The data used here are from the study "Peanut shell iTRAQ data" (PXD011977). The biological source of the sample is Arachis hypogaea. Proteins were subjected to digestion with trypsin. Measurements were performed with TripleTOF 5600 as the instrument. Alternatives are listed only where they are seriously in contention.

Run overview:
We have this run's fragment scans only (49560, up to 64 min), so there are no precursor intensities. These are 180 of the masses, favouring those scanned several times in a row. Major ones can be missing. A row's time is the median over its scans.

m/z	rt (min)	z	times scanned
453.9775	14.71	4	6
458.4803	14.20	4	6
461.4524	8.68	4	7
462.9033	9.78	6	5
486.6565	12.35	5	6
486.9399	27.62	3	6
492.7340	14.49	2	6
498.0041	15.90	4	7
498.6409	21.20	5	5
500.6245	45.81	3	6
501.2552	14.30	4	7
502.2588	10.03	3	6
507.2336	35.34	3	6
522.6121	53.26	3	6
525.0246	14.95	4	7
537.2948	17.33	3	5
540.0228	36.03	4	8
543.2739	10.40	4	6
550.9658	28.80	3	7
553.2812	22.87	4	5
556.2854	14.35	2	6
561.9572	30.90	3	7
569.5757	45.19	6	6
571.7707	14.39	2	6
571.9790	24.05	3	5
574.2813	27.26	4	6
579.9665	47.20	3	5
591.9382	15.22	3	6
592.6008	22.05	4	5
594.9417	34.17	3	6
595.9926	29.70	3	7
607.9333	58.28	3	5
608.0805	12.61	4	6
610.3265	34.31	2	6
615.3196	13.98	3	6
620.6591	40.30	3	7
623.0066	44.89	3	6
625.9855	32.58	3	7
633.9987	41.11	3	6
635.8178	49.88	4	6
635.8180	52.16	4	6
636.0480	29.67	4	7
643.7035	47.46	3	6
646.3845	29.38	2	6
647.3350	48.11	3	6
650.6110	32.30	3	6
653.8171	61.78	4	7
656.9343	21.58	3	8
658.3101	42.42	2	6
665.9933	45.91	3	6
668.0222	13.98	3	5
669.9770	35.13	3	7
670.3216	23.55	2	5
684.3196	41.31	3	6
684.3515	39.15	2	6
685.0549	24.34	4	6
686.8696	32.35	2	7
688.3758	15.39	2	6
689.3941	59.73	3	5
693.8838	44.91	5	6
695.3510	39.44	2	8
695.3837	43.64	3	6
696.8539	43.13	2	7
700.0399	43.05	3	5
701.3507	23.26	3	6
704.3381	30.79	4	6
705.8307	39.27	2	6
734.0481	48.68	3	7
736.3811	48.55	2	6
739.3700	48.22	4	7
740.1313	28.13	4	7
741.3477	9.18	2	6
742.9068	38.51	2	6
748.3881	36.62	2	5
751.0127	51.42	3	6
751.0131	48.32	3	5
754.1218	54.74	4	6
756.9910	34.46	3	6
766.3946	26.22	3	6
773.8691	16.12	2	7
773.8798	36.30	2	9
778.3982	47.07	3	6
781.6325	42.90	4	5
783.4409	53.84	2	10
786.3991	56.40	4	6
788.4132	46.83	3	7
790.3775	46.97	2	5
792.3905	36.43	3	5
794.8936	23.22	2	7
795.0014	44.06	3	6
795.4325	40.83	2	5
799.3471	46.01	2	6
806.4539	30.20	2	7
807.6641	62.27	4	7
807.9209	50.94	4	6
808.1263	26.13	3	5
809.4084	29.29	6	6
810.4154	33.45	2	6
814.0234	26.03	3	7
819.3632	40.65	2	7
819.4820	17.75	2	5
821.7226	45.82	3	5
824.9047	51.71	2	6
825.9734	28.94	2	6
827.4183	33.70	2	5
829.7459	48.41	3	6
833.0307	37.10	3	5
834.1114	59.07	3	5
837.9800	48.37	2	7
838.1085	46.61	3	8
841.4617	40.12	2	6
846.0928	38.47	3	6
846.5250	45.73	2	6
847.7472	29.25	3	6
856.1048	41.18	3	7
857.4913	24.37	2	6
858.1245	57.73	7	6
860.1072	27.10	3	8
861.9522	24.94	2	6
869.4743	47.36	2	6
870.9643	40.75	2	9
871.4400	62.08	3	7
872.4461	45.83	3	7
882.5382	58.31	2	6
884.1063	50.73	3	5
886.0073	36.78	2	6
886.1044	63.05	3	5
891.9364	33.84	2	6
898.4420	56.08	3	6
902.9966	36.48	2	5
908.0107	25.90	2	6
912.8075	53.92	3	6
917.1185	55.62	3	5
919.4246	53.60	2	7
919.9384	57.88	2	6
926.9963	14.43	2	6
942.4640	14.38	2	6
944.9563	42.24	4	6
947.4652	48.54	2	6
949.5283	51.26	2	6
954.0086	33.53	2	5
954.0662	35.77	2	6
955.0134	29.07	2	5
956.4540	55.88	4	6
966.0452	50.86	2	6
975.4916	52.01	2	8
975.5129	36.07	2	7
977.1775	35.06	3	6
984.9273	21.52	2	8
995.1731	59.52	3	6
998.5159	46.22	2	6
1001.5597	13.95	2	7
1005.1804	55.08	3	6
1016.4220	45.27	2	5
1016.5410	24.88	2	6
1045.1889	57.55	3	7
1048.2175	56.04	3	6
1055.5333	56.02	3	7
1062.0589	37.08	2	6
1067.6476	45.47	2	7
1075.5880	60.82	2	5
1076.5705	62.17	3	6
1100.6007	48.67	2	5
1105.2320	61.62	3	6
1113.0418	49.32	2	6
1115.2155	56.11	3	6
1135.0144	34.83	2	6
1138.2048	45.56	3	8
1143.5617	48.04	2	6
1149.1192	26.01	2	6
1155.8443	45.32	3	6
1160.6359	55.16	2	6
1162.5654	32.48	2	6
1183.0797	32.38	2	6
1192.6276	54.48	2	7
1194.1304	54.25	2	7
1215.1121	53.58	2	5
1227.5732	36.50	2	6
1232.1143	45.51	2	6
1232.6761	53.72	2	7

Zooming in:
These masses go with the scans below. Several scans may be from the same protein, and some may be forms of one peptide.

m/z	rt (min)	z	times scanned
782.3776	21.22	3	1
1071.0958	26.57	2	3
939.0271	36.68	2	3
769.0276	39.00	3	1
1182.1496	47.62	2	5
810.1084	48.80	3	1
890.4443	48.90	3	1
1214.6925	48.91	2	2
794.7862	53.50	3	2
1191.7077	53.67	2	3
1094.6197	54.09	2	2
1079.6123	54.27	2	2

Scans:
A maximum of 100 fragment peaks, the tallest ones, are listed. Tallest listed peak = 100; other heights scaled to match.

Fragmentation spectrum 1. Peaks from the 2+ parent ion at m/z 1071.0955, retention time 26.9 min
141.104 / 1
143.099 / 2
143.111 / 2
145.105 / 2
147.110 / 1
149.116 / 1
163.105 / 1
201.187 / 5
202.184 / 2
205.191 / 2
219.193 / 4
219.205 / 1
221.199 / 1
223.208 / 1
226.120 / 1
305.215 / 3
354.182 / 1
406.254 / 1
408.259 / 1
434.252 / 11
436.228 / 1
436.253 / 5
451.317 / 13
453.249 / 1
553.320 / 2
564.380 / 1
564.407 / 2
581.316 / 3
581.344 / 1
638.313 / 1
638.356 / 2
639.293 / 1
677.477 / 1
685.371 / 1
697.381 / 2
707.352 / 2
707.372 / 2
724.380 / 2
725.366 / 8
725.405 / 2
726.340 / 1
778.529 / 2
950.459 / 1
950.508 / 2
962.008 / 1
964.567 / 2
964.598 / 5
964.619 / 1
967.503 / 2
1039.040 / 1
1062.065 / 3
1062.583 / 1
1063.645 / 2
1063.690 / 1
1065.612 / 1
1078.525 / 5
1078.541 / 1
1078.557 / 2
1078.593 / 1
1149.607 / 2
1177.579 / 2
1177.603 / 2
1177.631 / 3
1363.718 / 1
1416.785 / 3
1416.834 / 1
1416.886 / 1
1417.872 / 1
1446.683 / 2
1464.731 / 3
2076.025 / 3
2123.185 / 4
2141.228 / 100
Matched peaks: 451.317: y1 +K(+304.21), 564.407: y2 +I, 677.477: y3 +L, 778.529: y4 +T, 964.598: y6 +GE, 1063.645: y7 +V, 1416.834: y10 +PQQ, 434.252: b1 +(+304.21)-E, 581.316: b2 +F, 638.356: b3 +G, 725.366: b4 +S, 950.508: b6 +PQ, 1078.541: b7 +Q, 1177.603: b8 +V, 1363.718: b10 +GE, 1464.731: b11 +T, 707.372: b4-H2O, 1446.683: b11-H2O, 406.254: a1, 553.320: a2, 697.381: a4, 1149.607: a8, 1062.065: precursor-H2O++, 1062.583: precursor-NH3++, 453.249: int. PQQV, 305.215: cleaved tag
Peptide matches:
  (+304.21)-EFGSPQQVGETLIK(+304.21) (prob. 99%)

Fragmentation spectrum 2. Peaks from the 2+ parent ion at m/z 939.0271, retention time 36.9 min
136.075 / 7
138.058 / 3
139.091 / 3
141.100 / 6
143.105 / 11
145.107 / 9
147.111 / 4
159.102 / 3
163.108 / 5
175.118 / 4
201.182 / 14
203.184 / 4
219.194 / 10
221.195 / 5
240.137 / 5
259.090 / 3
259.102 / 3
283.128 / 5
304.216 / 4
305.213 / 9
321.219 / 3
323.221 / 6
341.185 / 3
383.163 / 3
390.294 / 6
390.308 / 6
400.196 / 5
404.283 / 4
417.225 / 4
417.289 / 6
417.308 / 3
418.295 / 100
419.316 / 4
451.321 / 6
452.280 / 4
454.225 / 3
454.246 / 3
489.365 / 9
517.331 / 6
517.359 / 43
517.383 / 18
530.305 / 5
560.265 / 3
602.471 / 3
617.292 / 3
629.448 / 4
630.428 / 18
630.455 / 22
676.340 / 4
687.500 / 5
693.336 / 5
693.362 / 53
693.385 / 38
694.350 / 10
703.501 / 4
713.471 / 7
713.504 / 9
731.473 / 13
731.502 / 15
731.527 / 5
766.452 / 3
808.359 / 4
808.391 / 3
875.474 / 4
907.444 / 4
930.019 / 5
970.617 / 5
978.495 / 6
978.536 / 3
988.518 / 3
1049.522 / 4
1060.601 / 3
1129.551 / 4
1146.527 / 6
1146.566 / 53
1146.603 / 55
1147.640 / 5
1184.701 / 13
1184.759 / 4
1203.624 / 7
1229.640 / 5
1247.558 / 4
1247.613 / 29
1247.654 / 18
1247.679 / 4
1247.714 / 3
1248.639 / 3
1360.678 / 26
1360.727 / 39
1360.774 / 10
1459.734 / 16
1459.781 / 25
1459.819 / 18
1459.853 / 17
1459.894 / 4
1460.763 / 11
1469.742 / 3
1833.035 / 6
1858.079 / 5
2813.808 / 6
Matched peaks: 175.118: y1 +R, 417.225: y3 +NQ, 530.305: y4 +L, 693.362: y5 +Y, 808.391: y6 +D, 907.444: y7 +V, 454.225: y7++, 978.495: y8 +A, 1049.522: y9 +A, 1146.603: y10 +P, 1247.654: y11 +T, 1360.727: y12 +L, 1459.781: y13 +V, 418.295: b1 +(+304.21)-L, 517.359: b2 +V, 630.455: b3 +L, 731.502: b4 +T, 970.617: b7 +PAA, 1184.701: b9 +VD, 400.196: y3-NH3, 676.340: y5-NH3, 1129.551: y10-NH3, 1229.640: y11-H2O, 713.471: b4-H2O, 390.308: a1, 489.365: a2, 602.471: a3, 703.501: a4, 930.019: precursor-H2O++, 240.137: int. PAA, 341.185: int. TPAA, 617.292: int. PAAVDY, 136.075: Imm-Y, 305.213: cleaved tag, 1248.639: y11 isotope
Peptide matches:
  (+304.21)-LVLTPAAVDYLNQR (prob. 99%)

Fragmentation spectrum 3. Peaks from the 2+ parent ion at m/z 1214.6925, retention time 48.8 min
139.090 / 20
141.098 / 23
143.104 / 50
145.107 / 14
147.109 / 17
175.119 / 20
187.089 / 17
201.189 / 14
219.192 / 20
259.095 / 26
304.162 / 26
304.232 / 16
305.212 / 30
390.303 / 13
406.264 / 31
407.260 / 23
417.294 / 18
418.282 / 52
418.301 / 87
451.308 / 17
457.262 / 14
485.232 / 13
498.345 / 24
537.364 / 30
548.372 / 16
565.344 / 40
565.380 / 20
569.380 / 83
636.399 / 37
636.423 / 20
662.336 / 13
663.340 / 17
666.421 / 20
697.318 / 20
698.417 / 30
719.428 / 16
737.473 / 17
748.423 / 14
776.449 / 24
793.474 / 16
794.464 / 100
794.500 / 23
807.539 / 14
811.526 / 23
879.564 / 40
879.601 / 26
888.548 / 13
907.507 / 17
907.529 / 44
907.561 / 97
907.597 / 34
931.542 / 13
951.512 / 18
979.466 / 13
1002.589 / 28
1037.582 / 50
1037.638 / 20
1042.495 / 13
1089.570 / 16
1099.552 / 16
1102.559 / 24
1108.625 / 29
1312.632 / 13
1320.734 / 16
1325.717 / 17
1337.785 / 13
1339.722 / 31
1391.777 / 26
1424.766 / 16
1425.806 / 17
Matched peaks: 175.119: y1 +R, 498.345: y4 +PLL, 569.380: y5 +A, 698.417: y6 +E, 811.526: y7 +I, 1037.582: y9 +PE, 1108.625: y10 +A, 1337.785: y13 +SAA, 1424.766: y14 +S, 418.301: b1 +(+304.21)-L, 565.380: b2 +F, 636.399: b3 +A, 737.473: b4 +T, 794.464: b5 +G, 907.561: b6 +I, 1320.734: b11, 1391.777: b12 +A, 793.474: y7-H2O, 719.428: b4-H2O, 776.449: b5-H2O, 390.303: a1, 537.364: a2, 879.564: a6, 485.232: int. PSSAAA, 305.212: cleaved tag
Peptide matches:
  (+304.21)-LFATGIPSSAAAPEIEAPLLR (prob. 99%)

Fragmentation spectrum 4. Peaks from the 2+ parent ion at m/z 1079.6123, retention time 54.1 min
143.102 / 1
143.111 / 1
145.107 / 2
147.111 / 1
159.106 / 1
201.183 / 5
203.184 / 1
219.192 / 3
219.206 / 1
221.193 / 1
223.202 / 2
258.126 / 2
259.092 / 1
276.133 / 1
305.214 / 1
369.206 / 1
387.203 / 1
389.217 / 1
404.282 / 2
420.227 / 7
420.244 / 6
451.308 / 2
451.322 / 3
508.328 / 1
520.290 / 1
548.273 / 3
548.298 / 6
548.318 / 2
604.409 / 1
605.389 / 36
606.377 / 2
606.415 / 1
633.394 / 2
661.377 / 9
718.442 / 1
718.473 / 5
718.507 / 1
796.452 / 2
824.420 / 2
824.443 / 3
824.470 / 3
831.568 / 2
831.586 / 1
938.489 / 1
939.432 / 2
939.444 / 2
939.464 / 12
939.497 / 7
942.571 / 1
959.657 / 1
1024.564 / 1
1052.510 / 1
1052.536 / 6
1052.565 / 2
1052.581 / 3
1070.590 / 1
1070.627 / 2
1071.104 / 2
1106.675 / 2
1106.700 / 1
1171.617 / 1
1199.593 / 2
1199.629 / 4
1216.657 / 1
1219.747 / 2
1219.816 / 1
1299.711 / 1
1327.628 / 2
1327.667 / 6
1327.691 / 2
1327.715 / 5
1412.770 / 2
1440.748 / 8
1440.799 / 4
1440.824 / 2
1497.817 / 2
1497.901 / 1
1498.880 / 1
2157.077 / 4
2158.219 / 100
Matched peaks: 451.322: y1 +K(+304.21), 508.328: y2 +G, 605.389: y3 +P, 718.473: y4 +L, 831.568: y5 +L, 959.657: y6 +Q, 1106.700: y7 +F, 1219.747: y8 +I, 1497.901: y10 +YD, 420.244: b1 +(+304.21)-D, 548.298: b2 +Q, 661.377: b3 +I, 824.443: b4 +Y, 939.464: b5 +D, 1052.565: b6 +I, 1199.629: b7 +F, 1327.691: b8 +Q, 1440.748: b9 +L, 942.571: y6-NH3, 520.290: a2, 633.394: a3, 796.452: a4, 1024.564: a6, 1171.617: a7, 1412.770: a9, 1070.627: precursor-H2O++, 1071.104: precursor-NH3++, 2158.219: precursor, 389.217: int. IFQ, 305.214: cleaved tag, 1498.880: y10 isotope
Peptide matches:
  (+304.21)-DQIYDIFQLLPGK(+304.21) (prob. 99%)

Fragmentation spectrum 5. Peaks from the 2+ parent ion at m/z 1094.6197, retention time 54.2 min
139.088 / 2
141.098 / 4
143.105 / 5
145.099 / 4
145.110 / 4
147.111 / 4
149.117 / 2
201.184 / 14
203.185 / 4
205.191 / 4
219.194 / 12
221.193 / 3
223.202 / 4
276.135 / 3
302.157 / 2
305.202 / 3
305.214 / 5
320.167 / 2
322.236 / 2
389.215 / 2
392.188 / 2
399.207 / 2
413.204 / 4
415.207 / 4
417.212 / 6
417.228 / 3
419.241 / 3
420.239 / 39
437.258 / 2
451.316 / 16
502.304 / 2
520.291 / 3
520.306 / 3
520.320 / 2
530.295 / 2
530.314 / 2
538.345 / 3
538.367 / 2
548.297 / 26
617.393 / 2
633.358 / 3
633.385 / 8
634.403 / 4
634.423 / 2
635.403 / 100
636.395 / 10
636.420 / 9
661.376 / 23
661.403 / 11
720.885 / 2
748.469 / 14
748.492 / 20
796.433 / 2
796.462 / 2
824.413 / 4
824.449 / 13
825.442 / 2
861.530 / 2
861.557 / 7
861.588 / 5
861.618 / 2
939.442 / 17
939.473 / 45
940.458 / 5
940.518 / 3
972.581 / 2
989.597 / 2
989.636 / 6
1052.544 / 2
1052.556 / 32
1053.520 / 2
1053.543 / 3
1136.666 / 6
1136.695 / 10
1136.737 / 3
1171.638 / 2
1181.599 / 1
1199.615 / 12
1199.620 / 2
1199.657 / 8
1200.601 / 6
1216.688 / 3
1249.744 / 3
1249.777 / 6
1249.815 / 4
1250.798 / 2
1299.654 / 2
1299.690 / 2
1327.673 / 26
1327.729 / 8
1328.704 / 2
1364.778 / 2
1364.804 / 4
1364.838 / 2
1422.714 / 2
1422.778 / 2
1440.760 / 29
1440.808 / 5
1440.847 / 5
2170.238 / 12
Matched peaks: 451.316: y1 +K(+304.21), 538.345: y2 +S, 635.403: y3 +P, 748.492: y4 +L, 861.557: y5 +L, 989.636: y6 +Q, 1136.695: y7 +F, 1249.777: y8 +I, 1364.804: y9 +D, 420.239: b1 +(+304.21)-D, 548.297: b2 +Q, 661.376: b3 +I, 824.449: b4 +Y, 939.473: b5 +D, 1052.556: b6 +I, 1199.620: b7 +F, 1327.673: b8 +Q, 1440.760: b9 +L, 617.393: y3-H2O, 972.581: y6-NH3, 530.295: b2-H2O, 1181.599: b7-H2O, 1422.778: b9-H2O, 520.306: a2, 633.385: a3, 1171.638: a7, 1299.690: a8, 276.135: int. FQ, 389.215: int. IFQ, 502.304: int. IFQL, 305.214: cleaved tag, 825.442: b4 isotope, 1053.543: b6 isotope, 1250.798: y8 isotope
Peptide matches:
  (+304.21)-DQIYDIFQLLPSK(+304.21) (prob. 99%)

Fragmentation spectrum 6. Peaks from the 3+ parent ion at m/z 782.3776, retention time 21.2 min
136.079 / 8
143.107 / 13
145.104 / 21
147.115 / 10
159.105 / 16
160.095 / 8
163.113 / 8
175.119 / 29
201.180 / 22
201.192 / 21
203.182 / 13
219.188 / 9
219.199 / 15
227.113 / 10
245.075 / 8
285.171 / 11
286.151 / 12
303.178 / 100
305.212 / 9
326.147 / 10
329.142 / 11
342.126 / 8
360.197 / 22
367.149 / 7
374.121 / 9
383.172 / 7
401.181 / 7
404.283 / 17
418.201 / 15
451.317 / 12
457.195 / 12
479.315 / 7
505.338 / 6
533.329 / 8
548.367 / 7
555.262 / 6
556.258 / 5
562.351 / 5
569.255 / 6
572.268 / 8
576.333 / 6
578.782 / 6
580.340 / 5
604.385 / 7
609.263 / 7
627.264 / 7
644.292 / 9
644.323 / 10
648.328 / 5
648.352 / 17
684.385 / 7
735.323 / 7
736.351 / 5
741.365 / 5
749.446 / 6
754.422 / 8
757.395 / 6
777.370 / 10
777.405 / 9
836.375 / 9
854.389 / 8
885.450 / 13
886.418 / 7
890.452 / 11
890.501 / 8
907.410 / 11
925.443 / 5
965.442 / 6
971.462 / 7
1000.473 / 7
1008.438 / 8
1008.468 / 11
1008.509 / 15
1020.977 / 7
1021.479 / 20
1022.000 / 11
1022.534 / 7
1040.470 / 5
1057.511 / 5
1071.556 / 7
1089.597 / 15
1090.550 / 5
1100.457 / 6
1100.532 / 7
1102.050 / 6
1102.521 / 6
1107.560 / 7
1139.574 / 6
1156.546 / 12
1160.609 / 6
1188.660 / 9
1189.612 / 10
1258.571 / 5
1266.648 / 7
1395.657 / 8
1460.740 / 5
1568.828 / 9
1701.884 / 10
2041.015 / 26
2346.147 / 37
Matched peaks: 175.119: y1 +R, 303.178: y2 +Q, 418.201: y3 +D, 644.292: y5 +PE, 757.395: y6 +L, 885.450: y7 +Q, 1000.473: y8 +D, 1156.546: y9 +R, 578.782: y9++, 1568.828: y13, 971.462: y16++ +EDE, 404.283: b1 +(+304.21)-V, 533.329: b2 +E, 648.352: b3 +D, 777.405: b4 +E, 890.501: b5 +L, 1189.612: b8 +IAD, 1460.740: b10 +RD, 1701.884: b12 +QL, 1022.000: b15++ +PED, 285.171: y2-H2O, 286.151: y2-NH3, 401.181: y3-NH3, 627.264: y5-NH3, 1139.574: y9-NH3, 505.338: a2, 342.126: int. PED, 374.121: int. EDE, 305.212: cleaved tag
Peptide matches:
  (+304.21)-VEDELIADRDQLPEDQR (prob. 99%)

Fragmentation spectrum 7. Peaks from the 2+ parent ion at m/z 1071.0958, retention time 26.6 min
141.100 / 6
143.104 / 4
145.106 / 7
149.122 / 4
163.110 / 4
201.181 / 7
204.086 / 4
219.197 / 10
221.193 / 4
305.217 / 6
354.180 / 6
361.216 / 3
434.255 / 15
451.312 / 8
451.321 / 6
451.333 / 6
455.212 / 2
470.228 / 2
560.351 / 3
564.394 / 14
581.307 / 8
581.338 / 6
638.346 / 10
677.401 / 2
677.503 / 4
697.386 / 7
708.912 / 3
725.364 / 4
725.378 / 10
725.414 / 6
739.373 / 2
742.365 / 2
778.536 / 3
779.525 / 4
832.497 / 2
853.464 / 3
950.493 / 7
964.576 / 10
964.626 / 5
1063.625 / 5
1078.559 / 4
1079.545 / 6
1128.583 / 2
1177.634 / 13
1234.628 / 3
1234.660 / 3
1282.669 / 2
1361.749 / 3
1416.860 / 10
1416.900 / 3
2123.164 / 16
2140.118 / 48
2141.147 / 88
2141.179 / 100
Same precursor as scan 1 and at about the same time. Shared peaks include that scan's b6, b7, y1, y2, y4, y6, y7 and y10.
Matched peaks: 451.321: y1 +K(+304.21), 564.394: y2 +I, 677.503: y3 +L, 778.536: y4 +T, 964.576: y6 +GE, 1063.625: y7 +V, 1416.860: y10 +PQQ, 708.912: y10++, 434.255: b1 +(+304.21)-E, 581.338: b2 +F, 638.346: b3 +G, 725.378: b4 +S, 950.493: b6 +PQ, 1078.559: b7 +Q, 1177.634: b8 +V, 1234.628: b9 +G, 697.386: a4, 354.180: int. PQQ, 305.217: cleaved tag
Peptide matches:
  (+304.21)-EFGSPQQVGETLIK(+304.21) (prob. 99%)

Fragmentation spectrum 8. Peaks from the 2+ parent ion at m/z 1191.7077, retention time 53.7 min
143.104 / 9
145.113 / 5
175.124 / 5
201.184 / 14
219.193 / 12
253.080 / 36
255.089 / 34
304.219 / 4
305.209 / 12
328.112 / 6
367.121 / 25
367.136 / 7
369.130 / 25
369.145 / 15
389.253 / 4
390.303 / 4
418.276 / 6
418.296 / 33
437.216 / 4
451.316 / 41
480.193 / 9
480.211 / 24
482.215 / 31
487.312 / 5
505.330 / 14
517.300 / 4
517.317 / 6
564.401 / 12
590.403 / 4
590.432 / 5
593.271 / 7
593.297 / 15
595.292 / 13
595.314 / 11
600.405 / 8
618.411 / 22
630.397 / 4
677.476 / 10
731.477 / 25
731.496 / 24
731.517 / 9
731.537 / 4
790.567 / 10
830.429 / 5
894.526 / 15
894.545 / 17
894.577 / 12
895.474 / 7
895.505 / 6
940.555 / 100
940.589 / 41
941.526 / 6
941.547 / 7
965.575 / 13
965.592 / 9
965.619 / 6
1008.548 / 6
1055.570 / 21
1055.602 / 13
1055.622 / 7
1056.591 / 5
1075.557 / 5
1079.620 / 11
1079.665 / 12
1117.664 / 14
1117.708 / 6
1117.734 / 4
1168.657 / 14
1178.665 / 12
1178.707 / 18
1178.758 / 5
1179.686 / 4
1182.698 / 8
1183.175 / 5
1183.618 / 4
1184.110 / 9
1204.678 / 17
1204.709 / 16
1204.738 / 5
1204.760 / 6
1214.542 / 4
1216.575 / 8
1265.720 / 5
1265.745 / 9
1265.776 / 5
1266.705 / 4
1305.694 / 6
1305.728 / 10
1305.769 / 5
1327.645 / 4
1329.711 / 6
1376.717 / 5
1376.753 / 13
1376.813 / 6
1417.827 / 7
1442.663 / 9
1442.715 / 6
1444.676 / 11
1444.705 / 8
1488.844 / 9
Matched peaks: 451.316: y1 +K(+304.21), 564.401: y2 +L, 677.476: y3 +L, 790.567: y4 +I, 1117.664: y7 +PDD, 1204.709: y8 +S, 1417.827: y10 +NV, 1488.844: y11 +A, 418.296: b1 +(+304.21)-I, 505.330: b2 +S, 618.411: b3 +L, 731.496: b4 +L, 894.545: b5 +Y, 965.592: b6 +A, 1079.620: b7 +N, 1178.707: b8 +V, 1265.745: b9 +S, 487.312: b2-H2O, 600.405: b3-H2O, 390.303: a1, 1182.698: precursor-H2O++, 1183.175: precursor-NH3++, 328.112: int. PDD, 305.209: cleaved tag
Peptide matches:
  (+304.21)-ISLLYANVSPDDILLK(+304.21) (prob. 99%)

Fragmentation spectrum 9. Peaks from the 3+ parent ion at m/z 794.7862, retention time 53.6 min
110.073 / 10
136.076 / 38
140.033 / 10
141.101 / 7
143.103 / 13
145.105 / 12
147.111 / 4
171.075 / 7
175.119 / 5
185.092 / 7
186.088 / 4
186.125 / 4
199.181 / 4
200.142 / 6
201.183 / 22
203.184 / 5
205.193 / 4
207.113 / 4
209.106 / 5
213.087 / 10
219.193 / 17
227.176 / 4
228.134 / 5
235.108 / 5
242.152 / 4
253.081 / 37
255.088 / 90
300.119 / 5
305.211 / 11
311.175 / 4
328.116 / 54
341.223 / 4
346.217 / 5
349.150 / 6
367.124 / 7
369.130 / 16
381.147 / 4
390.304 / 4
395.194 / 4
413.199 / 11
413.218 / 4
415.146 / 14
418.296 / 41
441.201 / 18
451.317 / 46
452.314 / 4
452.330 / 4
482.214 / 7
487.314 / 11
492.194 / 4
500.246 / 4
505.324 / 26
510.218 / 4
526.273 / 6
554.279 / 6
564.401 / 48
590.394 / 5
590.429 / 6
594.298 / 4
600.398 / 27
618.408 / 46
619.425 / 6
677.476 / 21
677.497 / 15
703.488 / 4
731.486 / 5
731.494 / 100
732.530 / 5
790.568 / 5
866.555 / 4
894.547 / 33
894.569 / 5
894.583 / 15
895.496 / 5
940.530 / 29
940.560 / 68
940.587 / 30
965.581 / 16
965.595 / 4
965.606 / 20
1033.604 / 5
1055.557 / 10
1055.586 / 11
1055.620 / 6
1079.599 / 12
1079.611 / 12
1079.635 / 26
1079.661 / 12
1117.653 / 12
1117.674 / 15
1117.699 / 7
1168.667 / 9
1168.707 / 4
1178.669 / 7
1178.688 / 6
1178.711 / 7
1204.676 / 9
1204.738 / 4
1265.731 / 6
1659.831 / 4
Same neutral mass as scan 8, in a different charge state and at about the same time. Recurring here: that scan's b7, b8, b9, y1, y2, y3, y4 and y7.
Matched peaks: 451.317: y1 +K(+304.21), 564.401: y2 +L, 677.476: y3 +L, 790.568: y4 +I, 1117.674: y7 +PDD, 418.296: b1 +(+304.21)-I, 505.324: b2 +S, 618.408: b3 +L, 731.494: b4 +L, 894.569: b5 +Y, 965.595: b6 +A, 1079.635: b7 +N, 1178.711: b8 +V, 1265.731: b9 +S, 487.314: b2-H2O, 600.398: b3-H2O, 390.304: a1, 866.555: a5, 300.119: int. SPD, 328.116: int. PDD, 349.150: int. YAN, 415.146: int. SPDD, 441.201: int. PDDI, 554.279: int. PDDIL, 136.076: Imm-Y, 305.211: cleaved tag, 452.314: y1 isotope
Peptide matches:
  (+304.21)-ISLLYANVSPDDILLK(+304.21) (prob. 99%)

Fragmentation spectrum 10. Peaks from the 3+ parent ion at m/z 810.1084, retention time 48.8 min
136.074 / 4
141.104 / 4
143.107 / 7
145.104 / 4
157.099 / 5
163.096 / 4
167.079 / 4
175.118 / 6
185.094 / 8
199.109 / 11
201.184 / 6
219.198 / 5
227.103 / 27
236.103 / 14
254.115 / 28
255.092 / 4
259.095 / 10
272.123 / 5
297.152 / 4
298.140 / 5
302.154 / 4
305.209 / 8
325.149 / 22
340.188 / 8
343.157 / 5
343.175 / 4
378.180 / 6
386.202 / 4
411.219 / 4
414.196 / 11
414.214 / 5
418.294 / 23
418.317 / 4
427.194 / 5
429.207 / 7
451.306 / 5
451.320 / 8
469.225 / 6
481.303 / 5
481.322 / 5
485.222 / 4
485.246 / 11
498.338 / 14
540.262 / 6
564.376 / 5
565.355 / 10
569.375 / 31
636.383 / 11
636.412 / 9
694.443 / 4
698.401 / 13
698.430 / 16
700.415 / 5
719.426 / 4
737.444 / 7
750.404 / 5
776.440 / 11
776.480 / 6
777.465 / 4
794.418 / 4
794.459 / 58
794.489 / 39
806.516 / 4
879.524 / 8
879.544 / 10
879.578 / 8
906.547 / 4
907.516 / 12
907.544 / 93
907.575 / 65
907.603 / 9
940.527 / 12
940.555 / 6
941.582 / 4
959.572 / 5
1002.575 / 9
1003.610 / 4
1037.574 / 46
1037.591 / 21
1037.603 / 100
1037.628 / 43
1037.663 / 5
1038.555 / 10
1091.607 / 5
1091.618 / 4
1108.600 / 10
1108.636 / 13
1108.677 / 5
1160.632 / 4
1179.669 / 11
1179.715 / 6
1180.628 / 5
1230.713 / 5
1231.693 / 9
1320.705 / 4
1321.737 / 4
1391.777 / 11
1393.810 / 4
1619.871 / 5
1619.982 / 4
Same neutral mass as scan 3, at another charge and at about the same time. Recurring here: scan 3's b6, b12, y1, y4, y5, y6, y9 and y10.
Matched peaks: 175.118: y1 +R, 498.338: y4 +PLL, 569.375: y5 +A, 698.430: y6 +E, 940.555: y8 +EI, 1037.603: y9 +P, 1108.636: y10 +A, 1179.669: y11 +A, 418.294: b1 +(+304.21)-L, 565.355: b2 +F, 636.412: b3 +A, 737.444: b4 +T, 794.459: b5 +G, 907.544: b6 +I, 1091.618: b8 +PS, 1320.705: b11 +SAA, 1391.777: b12 +A, 481.322: y4-NH3, 794.489: y7-NH3, 1091.607: y10-NH3, 719.426: b4-H2O, 776.480: b5-H2O, 1160.632: b9-H2O, 1231.693: b10-H2O, 157.099: int. PS-CO, 167.079: int. PS-H2O, 185.094: int. PS, 199.109: int. PE-CO, 227.103: int. PE, 254.115: int. PSS-H2O, 272.123: int. PSS, 298.140: int. APE, 340.188: int. PEI, 343.157: int. PSSA, 411.219: int. APEI, 414.196: int. PSSAA, 469.225: int. PEIE, 540.262: int. PEIEA, 305.209: cleaved tag
Peptide matches:
  (+304.21)-LFATGIPSSAAAPEIEAPLLR (prob. 99%)

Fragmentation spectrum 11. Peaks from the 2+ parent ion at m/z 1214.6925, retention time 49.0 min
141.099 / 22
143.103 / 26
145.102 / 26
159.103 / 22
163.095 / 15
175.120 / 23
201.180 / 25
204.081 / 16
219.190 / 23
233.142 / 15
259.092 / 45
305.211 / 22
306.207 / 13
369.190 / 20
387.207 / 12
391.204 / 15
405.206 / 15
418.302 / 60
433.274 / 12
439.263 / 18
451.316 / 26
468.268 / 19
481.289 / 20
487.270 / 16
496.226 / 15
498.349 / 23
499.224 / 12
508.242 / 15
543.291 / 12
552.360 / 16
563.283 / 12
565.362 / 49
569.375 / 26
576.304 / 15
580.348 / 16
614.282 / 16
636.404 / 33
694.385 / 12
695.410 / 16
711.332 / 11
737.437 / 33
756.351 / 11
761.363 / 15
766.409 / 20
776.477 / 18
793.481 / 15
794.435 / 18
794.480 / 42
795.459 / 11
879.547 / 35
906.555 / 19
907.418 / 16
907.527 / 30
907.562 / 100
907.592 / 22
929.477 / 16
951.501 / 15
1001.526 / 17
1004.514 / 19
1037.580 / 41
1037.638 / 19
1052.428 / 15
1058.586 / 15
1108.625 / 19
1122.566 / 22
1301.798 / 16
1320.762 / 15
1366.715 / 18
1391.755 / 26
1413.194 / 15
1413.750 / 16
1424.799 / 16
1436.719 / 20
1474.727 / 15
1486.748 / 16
Same precursor as scan 3 and at about the same time. The peaks in common include scan 3's b6, b11, b12, y1, y4, y5, y9 and y10.
Matched peaks: 175.120: y1 +R, 498.349: y4 +PLL, 569.375: y5 +A, 1037.580: y9, 1108.625: y10 +A, 1424.799: y14, 418.302: b1 +(+304.21)-L, 565.362: b2 +F, 636.404: b3 +A, 737.437: b4 +T, 794.480: b5 +G, 907.562: b6 +I, 1320.762: b11, 1391.755: b12 +A, 552.360: y5-NH3, 793.481: y7-H2O, 776.477: b5-H2O, 305.211: cleaved tag
Peptide matches:
  (+304.21)-LFATGIPSSAAAPEIEAPLLR (prob. 99%)

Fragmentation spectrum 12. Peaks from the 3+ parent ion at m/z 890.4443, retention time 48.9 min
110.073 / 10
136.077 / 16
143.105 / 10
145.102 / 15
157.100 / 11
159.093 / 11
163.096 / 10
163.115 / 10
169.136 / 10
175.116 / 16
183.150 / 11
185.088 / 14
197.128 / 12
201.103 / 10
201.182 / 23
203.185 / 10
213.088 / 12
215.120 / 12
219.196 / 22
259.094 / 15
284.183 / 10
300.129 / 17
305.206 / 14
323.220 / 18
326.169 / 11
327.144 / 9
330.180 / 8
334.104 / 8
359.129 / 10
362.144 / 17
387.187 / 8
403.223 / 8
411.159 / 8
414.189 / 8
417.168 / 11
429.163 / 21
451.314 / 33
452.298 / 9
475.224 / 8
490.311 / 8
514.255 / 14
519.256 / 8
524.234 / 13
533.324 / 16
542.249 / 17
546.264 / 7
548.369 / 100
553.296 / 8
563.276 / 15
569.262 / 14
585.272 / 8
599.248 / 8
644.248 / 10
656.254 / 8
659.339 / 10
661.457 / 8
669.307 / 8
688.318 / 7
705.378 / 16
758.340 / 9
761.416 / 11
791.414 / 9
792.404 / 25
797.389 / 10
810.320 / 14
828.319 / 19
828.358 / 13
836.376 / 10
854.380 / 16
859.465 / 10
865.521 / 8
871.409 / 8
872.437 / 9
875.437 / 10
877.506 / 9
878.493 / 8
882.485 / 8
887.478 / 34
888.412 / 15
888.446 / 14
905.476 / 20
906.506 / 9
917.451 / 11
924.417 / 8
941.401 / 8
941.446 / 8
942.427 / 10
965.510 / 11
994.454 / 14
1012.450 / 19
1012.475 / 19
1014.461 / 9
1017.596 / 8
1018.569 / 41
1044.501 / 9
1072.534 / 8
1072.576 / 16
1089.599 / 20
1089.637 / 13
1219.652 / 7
Matched peaks: 175.116: y1 +R, 563.276: y5, 791.414: y7 +VE, 888.446: y8 +P, 1072.576: y10 +AL, 1219.652: y11 +F, 533.324: b2 +(+304.21)-ID, 705.378: b4 +GD, 792.404: b5 +S, 905.476: b6 +I, 1018.569: b7 +I, 387.187: y3-H2O, 546.264: y5-NH3, 871.409: y8-NH3, 887.478: b6-H2O, 877.506: a6
Peptide matches:
  (+304.21)-IDGDSIIVM(+15.99)DAFALPVEGTETR (prob. 99%)

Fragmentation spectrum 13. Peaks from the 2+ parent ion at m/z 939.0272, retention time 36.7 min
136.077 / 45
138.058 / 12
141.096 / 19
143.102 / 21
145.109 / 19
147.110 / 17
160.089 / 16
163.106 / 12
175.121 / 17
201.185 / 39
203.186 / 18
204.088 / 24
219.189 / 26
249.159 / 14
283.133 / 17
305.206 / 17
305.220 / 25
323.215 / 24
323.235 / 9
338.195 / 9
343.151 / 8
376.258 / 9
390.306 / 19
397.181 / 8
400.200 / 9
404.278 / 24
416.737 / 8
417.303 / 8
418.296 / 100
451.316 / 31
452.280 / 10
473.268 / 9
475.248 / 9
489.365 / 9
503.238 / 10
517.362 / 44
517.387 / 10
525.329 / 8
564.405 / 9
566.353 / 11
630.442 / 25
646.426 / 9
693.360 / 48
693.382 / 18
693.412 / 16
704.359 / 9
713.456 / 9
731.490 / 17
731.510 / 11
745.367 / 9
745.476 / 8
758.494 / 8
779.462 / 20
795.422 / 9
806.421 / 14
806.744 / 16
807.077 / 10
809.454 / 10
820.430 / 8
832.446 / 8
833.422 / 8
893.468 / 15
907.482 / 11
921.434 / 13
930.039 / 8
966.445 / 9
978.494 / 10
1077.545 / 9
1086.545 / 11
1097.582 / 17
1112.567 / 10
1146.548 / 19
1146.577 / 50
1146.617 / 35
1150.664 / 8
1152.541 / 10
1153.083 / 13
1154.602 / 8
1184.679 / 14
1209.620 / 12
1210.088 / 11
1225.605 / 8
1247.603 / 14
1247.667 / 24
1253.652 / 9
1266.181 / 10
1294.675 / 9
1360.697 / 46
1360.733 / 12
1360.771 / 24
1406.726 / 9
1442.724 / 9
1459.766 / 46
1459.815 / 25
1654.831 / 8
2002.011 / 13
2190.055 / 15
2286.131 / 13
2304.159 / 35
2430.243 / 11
The same precursor as scan 2 and at about the same time. Recurring here: scan 2's b4, b9, y1, y5, y8, y11, y12 and y13.
Matched peaks: 175.121: y1 +R, 693.360: y5, 907.482: y7 +VD, 978.494: y8 +A, 1146.577: y10 +PA, 1247.667: y11 +T, 1360.733: y12 +L, 1459.766: y13 +V, 418.296: b1 +(+304.21)-L, 517.362: b2 +V, 630.442: b3 +L, 731.490: b4 +T, 1184.679: b9, 400.200: y3-NH3, 1442.724: y13-NH3, 390.306: a1, 489.365: a2, 930.039: precursor-H2O++, 136.077: Imm-Y, 305.206: cleaved tag
Peptide matches:
  (+304.21)-LVLTPAAVDYLNQR (prob. 99%)

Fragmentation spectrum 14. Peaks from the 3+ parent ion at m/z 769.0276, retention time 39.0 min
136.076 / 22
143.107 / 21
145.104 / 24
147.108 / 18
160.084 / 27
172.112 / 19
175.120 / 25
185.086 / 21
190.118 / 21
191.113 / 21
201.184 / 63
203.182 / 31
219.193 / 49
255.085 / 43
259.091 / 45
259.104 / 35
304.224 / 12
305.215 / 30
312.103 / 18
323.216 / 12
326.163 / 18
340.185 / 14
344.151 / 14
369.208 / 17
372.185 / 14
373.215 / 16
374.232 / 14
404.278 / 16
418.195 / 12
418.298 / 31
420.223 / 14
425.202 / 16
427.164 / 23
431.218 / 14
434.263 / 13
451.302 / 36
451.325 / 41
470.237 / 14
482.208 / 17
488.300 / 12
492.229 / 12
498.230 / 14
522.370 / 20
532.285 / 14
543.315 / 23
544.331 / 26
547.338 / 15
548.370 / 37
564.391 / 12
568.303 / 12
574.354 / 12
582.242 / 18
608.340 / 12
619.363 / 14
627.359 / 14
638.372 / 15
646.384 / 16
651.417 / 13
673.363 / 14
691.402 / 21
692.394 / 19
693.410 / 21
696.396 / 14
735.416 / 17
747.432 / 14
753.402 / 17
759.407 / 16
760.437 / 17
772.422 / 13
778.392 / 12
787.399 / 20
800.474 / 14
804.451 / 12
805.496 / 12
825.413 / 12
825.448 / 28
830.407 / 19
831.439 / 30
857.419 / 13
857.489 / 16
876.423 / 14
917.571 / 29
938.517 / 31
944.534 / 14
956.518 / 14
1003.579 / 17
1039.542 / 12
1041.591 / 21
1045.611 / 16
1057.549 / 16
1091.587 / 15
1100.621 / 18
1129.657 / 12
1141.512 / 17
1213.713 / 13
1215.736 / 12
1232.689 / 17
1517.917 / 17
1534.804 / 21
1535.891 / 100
Matched peaks: no assignments
Peptide matches: unassigned

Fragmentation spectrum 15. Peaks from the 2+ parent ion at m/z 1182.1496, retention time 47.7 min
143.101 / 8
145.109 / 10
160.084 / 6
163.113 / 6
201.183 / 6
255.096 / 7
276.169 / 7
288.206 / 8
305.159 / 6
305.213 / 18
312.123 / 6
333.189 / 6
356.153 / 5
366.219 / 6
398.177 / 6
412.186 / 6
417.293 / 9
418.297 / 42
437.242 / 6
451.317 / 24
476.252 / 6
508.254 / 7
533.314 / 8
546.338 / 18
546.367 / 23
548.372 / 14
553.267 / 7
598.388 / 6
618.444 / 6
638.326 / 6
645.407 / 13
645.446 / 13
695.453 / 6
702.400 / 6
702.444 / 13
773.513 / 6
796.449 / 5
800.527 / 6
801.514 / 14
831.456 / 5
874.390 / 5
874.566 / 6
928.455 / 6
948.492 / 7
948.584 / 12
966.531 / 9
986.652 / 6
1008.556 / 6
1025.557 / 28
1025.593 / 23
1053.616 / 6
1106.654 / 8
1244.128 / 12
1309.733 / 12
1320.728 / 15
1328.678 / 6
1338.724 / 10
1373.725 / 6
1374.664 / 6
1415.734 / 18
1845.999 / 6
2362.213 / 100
Matched peaks: 276.169: y2 +TR, 702.400: y6, 831.456: y7 +E, 1025.557: y9 +PP, 1328.678: y12 +ATM, 1415.734: y13 +S, 418.297: b1 +(+304.21)-I, 546.367: b2 +Q, 645.407: b3 +V, 702.444: b4 +G, 801.514: b5 +V, 948.584: b6 +F, 1106.654: b8 +SA, 1338.724: b10 +TM, 1845.999: b15, 1008.556: y9-NH3, 1320.728: b10-H2O, 773.513: a5, 305.213: cleaved tag
Peptide matches:
  (+304.21)-IQVGVFSATMPPEALEITR (prob. 99%)

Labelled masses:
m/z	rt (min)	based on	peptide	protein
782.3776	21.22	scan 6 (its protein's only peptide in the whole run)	(+304.21)-VEDELIADRDQLPEDQR	Uncharacterized protein (A0A445AP34) (rests on one peptide)
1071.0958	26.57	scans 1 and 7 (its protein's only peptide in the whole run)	(+304.21)-EFGSPQQVGETLIK(+304.21)	PsbP C-terminal domain-containing protein (A0A445DAB3) (rests on one peptide)
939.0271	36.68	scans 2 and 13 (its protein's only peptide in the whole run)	(+304.21)-LVLTPAAVDYLNQR	Large ribosomal subunit protein uL4c (A0A444XDM9) (rests on one peptide)
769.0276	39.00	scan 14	unknown	-
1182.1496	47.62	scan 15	(+304.21)-IQVGVFSATMPPEALEITR	RNA helicase (A0A444XDG9)
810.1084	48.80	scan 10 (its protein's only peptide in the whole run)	(+304.21)-LFATGIPSSAAAPEIEAPLLR	Copper transport protein (A0A444X6C0) (rests on one peptide)
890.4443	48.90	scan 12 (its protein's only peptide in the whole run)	(+304.21)-IDGDSIIVM(+15.99)DAFALPVEGTETR	MPN domain-containing protein (A0A445C072) (rests on one peptide)
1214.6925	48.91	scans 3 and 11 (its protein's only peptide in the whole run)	(+304.21)-LFATGIPSSAAAPEIEAPLLR	Copper transport protein (A0A444X6C0) (rests on one peptide)
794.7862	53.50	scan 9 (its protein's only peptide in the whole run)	(+304.21)-ISLLYANVSPDDILLK(+304.21)	NADH-cytochrome b5 reductase (A0A444WXE2) (rests on one peptide)
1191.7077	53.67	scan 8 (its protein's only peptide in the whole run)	(+304.21)-ISLLYANVSPDDILLK(+304.21)	NADH-cytochrome b5 reductase (A0A444WXE2) (rests on one peptide)
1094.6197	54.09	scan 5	(+304.21)-DQIYDIFQLLPSK(+304.21)	a variant or close relative of RNA helicase (A0A444XDG9)
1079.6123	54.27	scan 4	(+304.21)-DQIYDIFQLLPGK(+304.21)	RNA helicase (A0A444XDG9)

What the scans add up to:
- Scans 4, 5 and 15: 3 peptides of RNA helicase (Ahy_B09g095296, A0A444XDG9) or of its close relatives.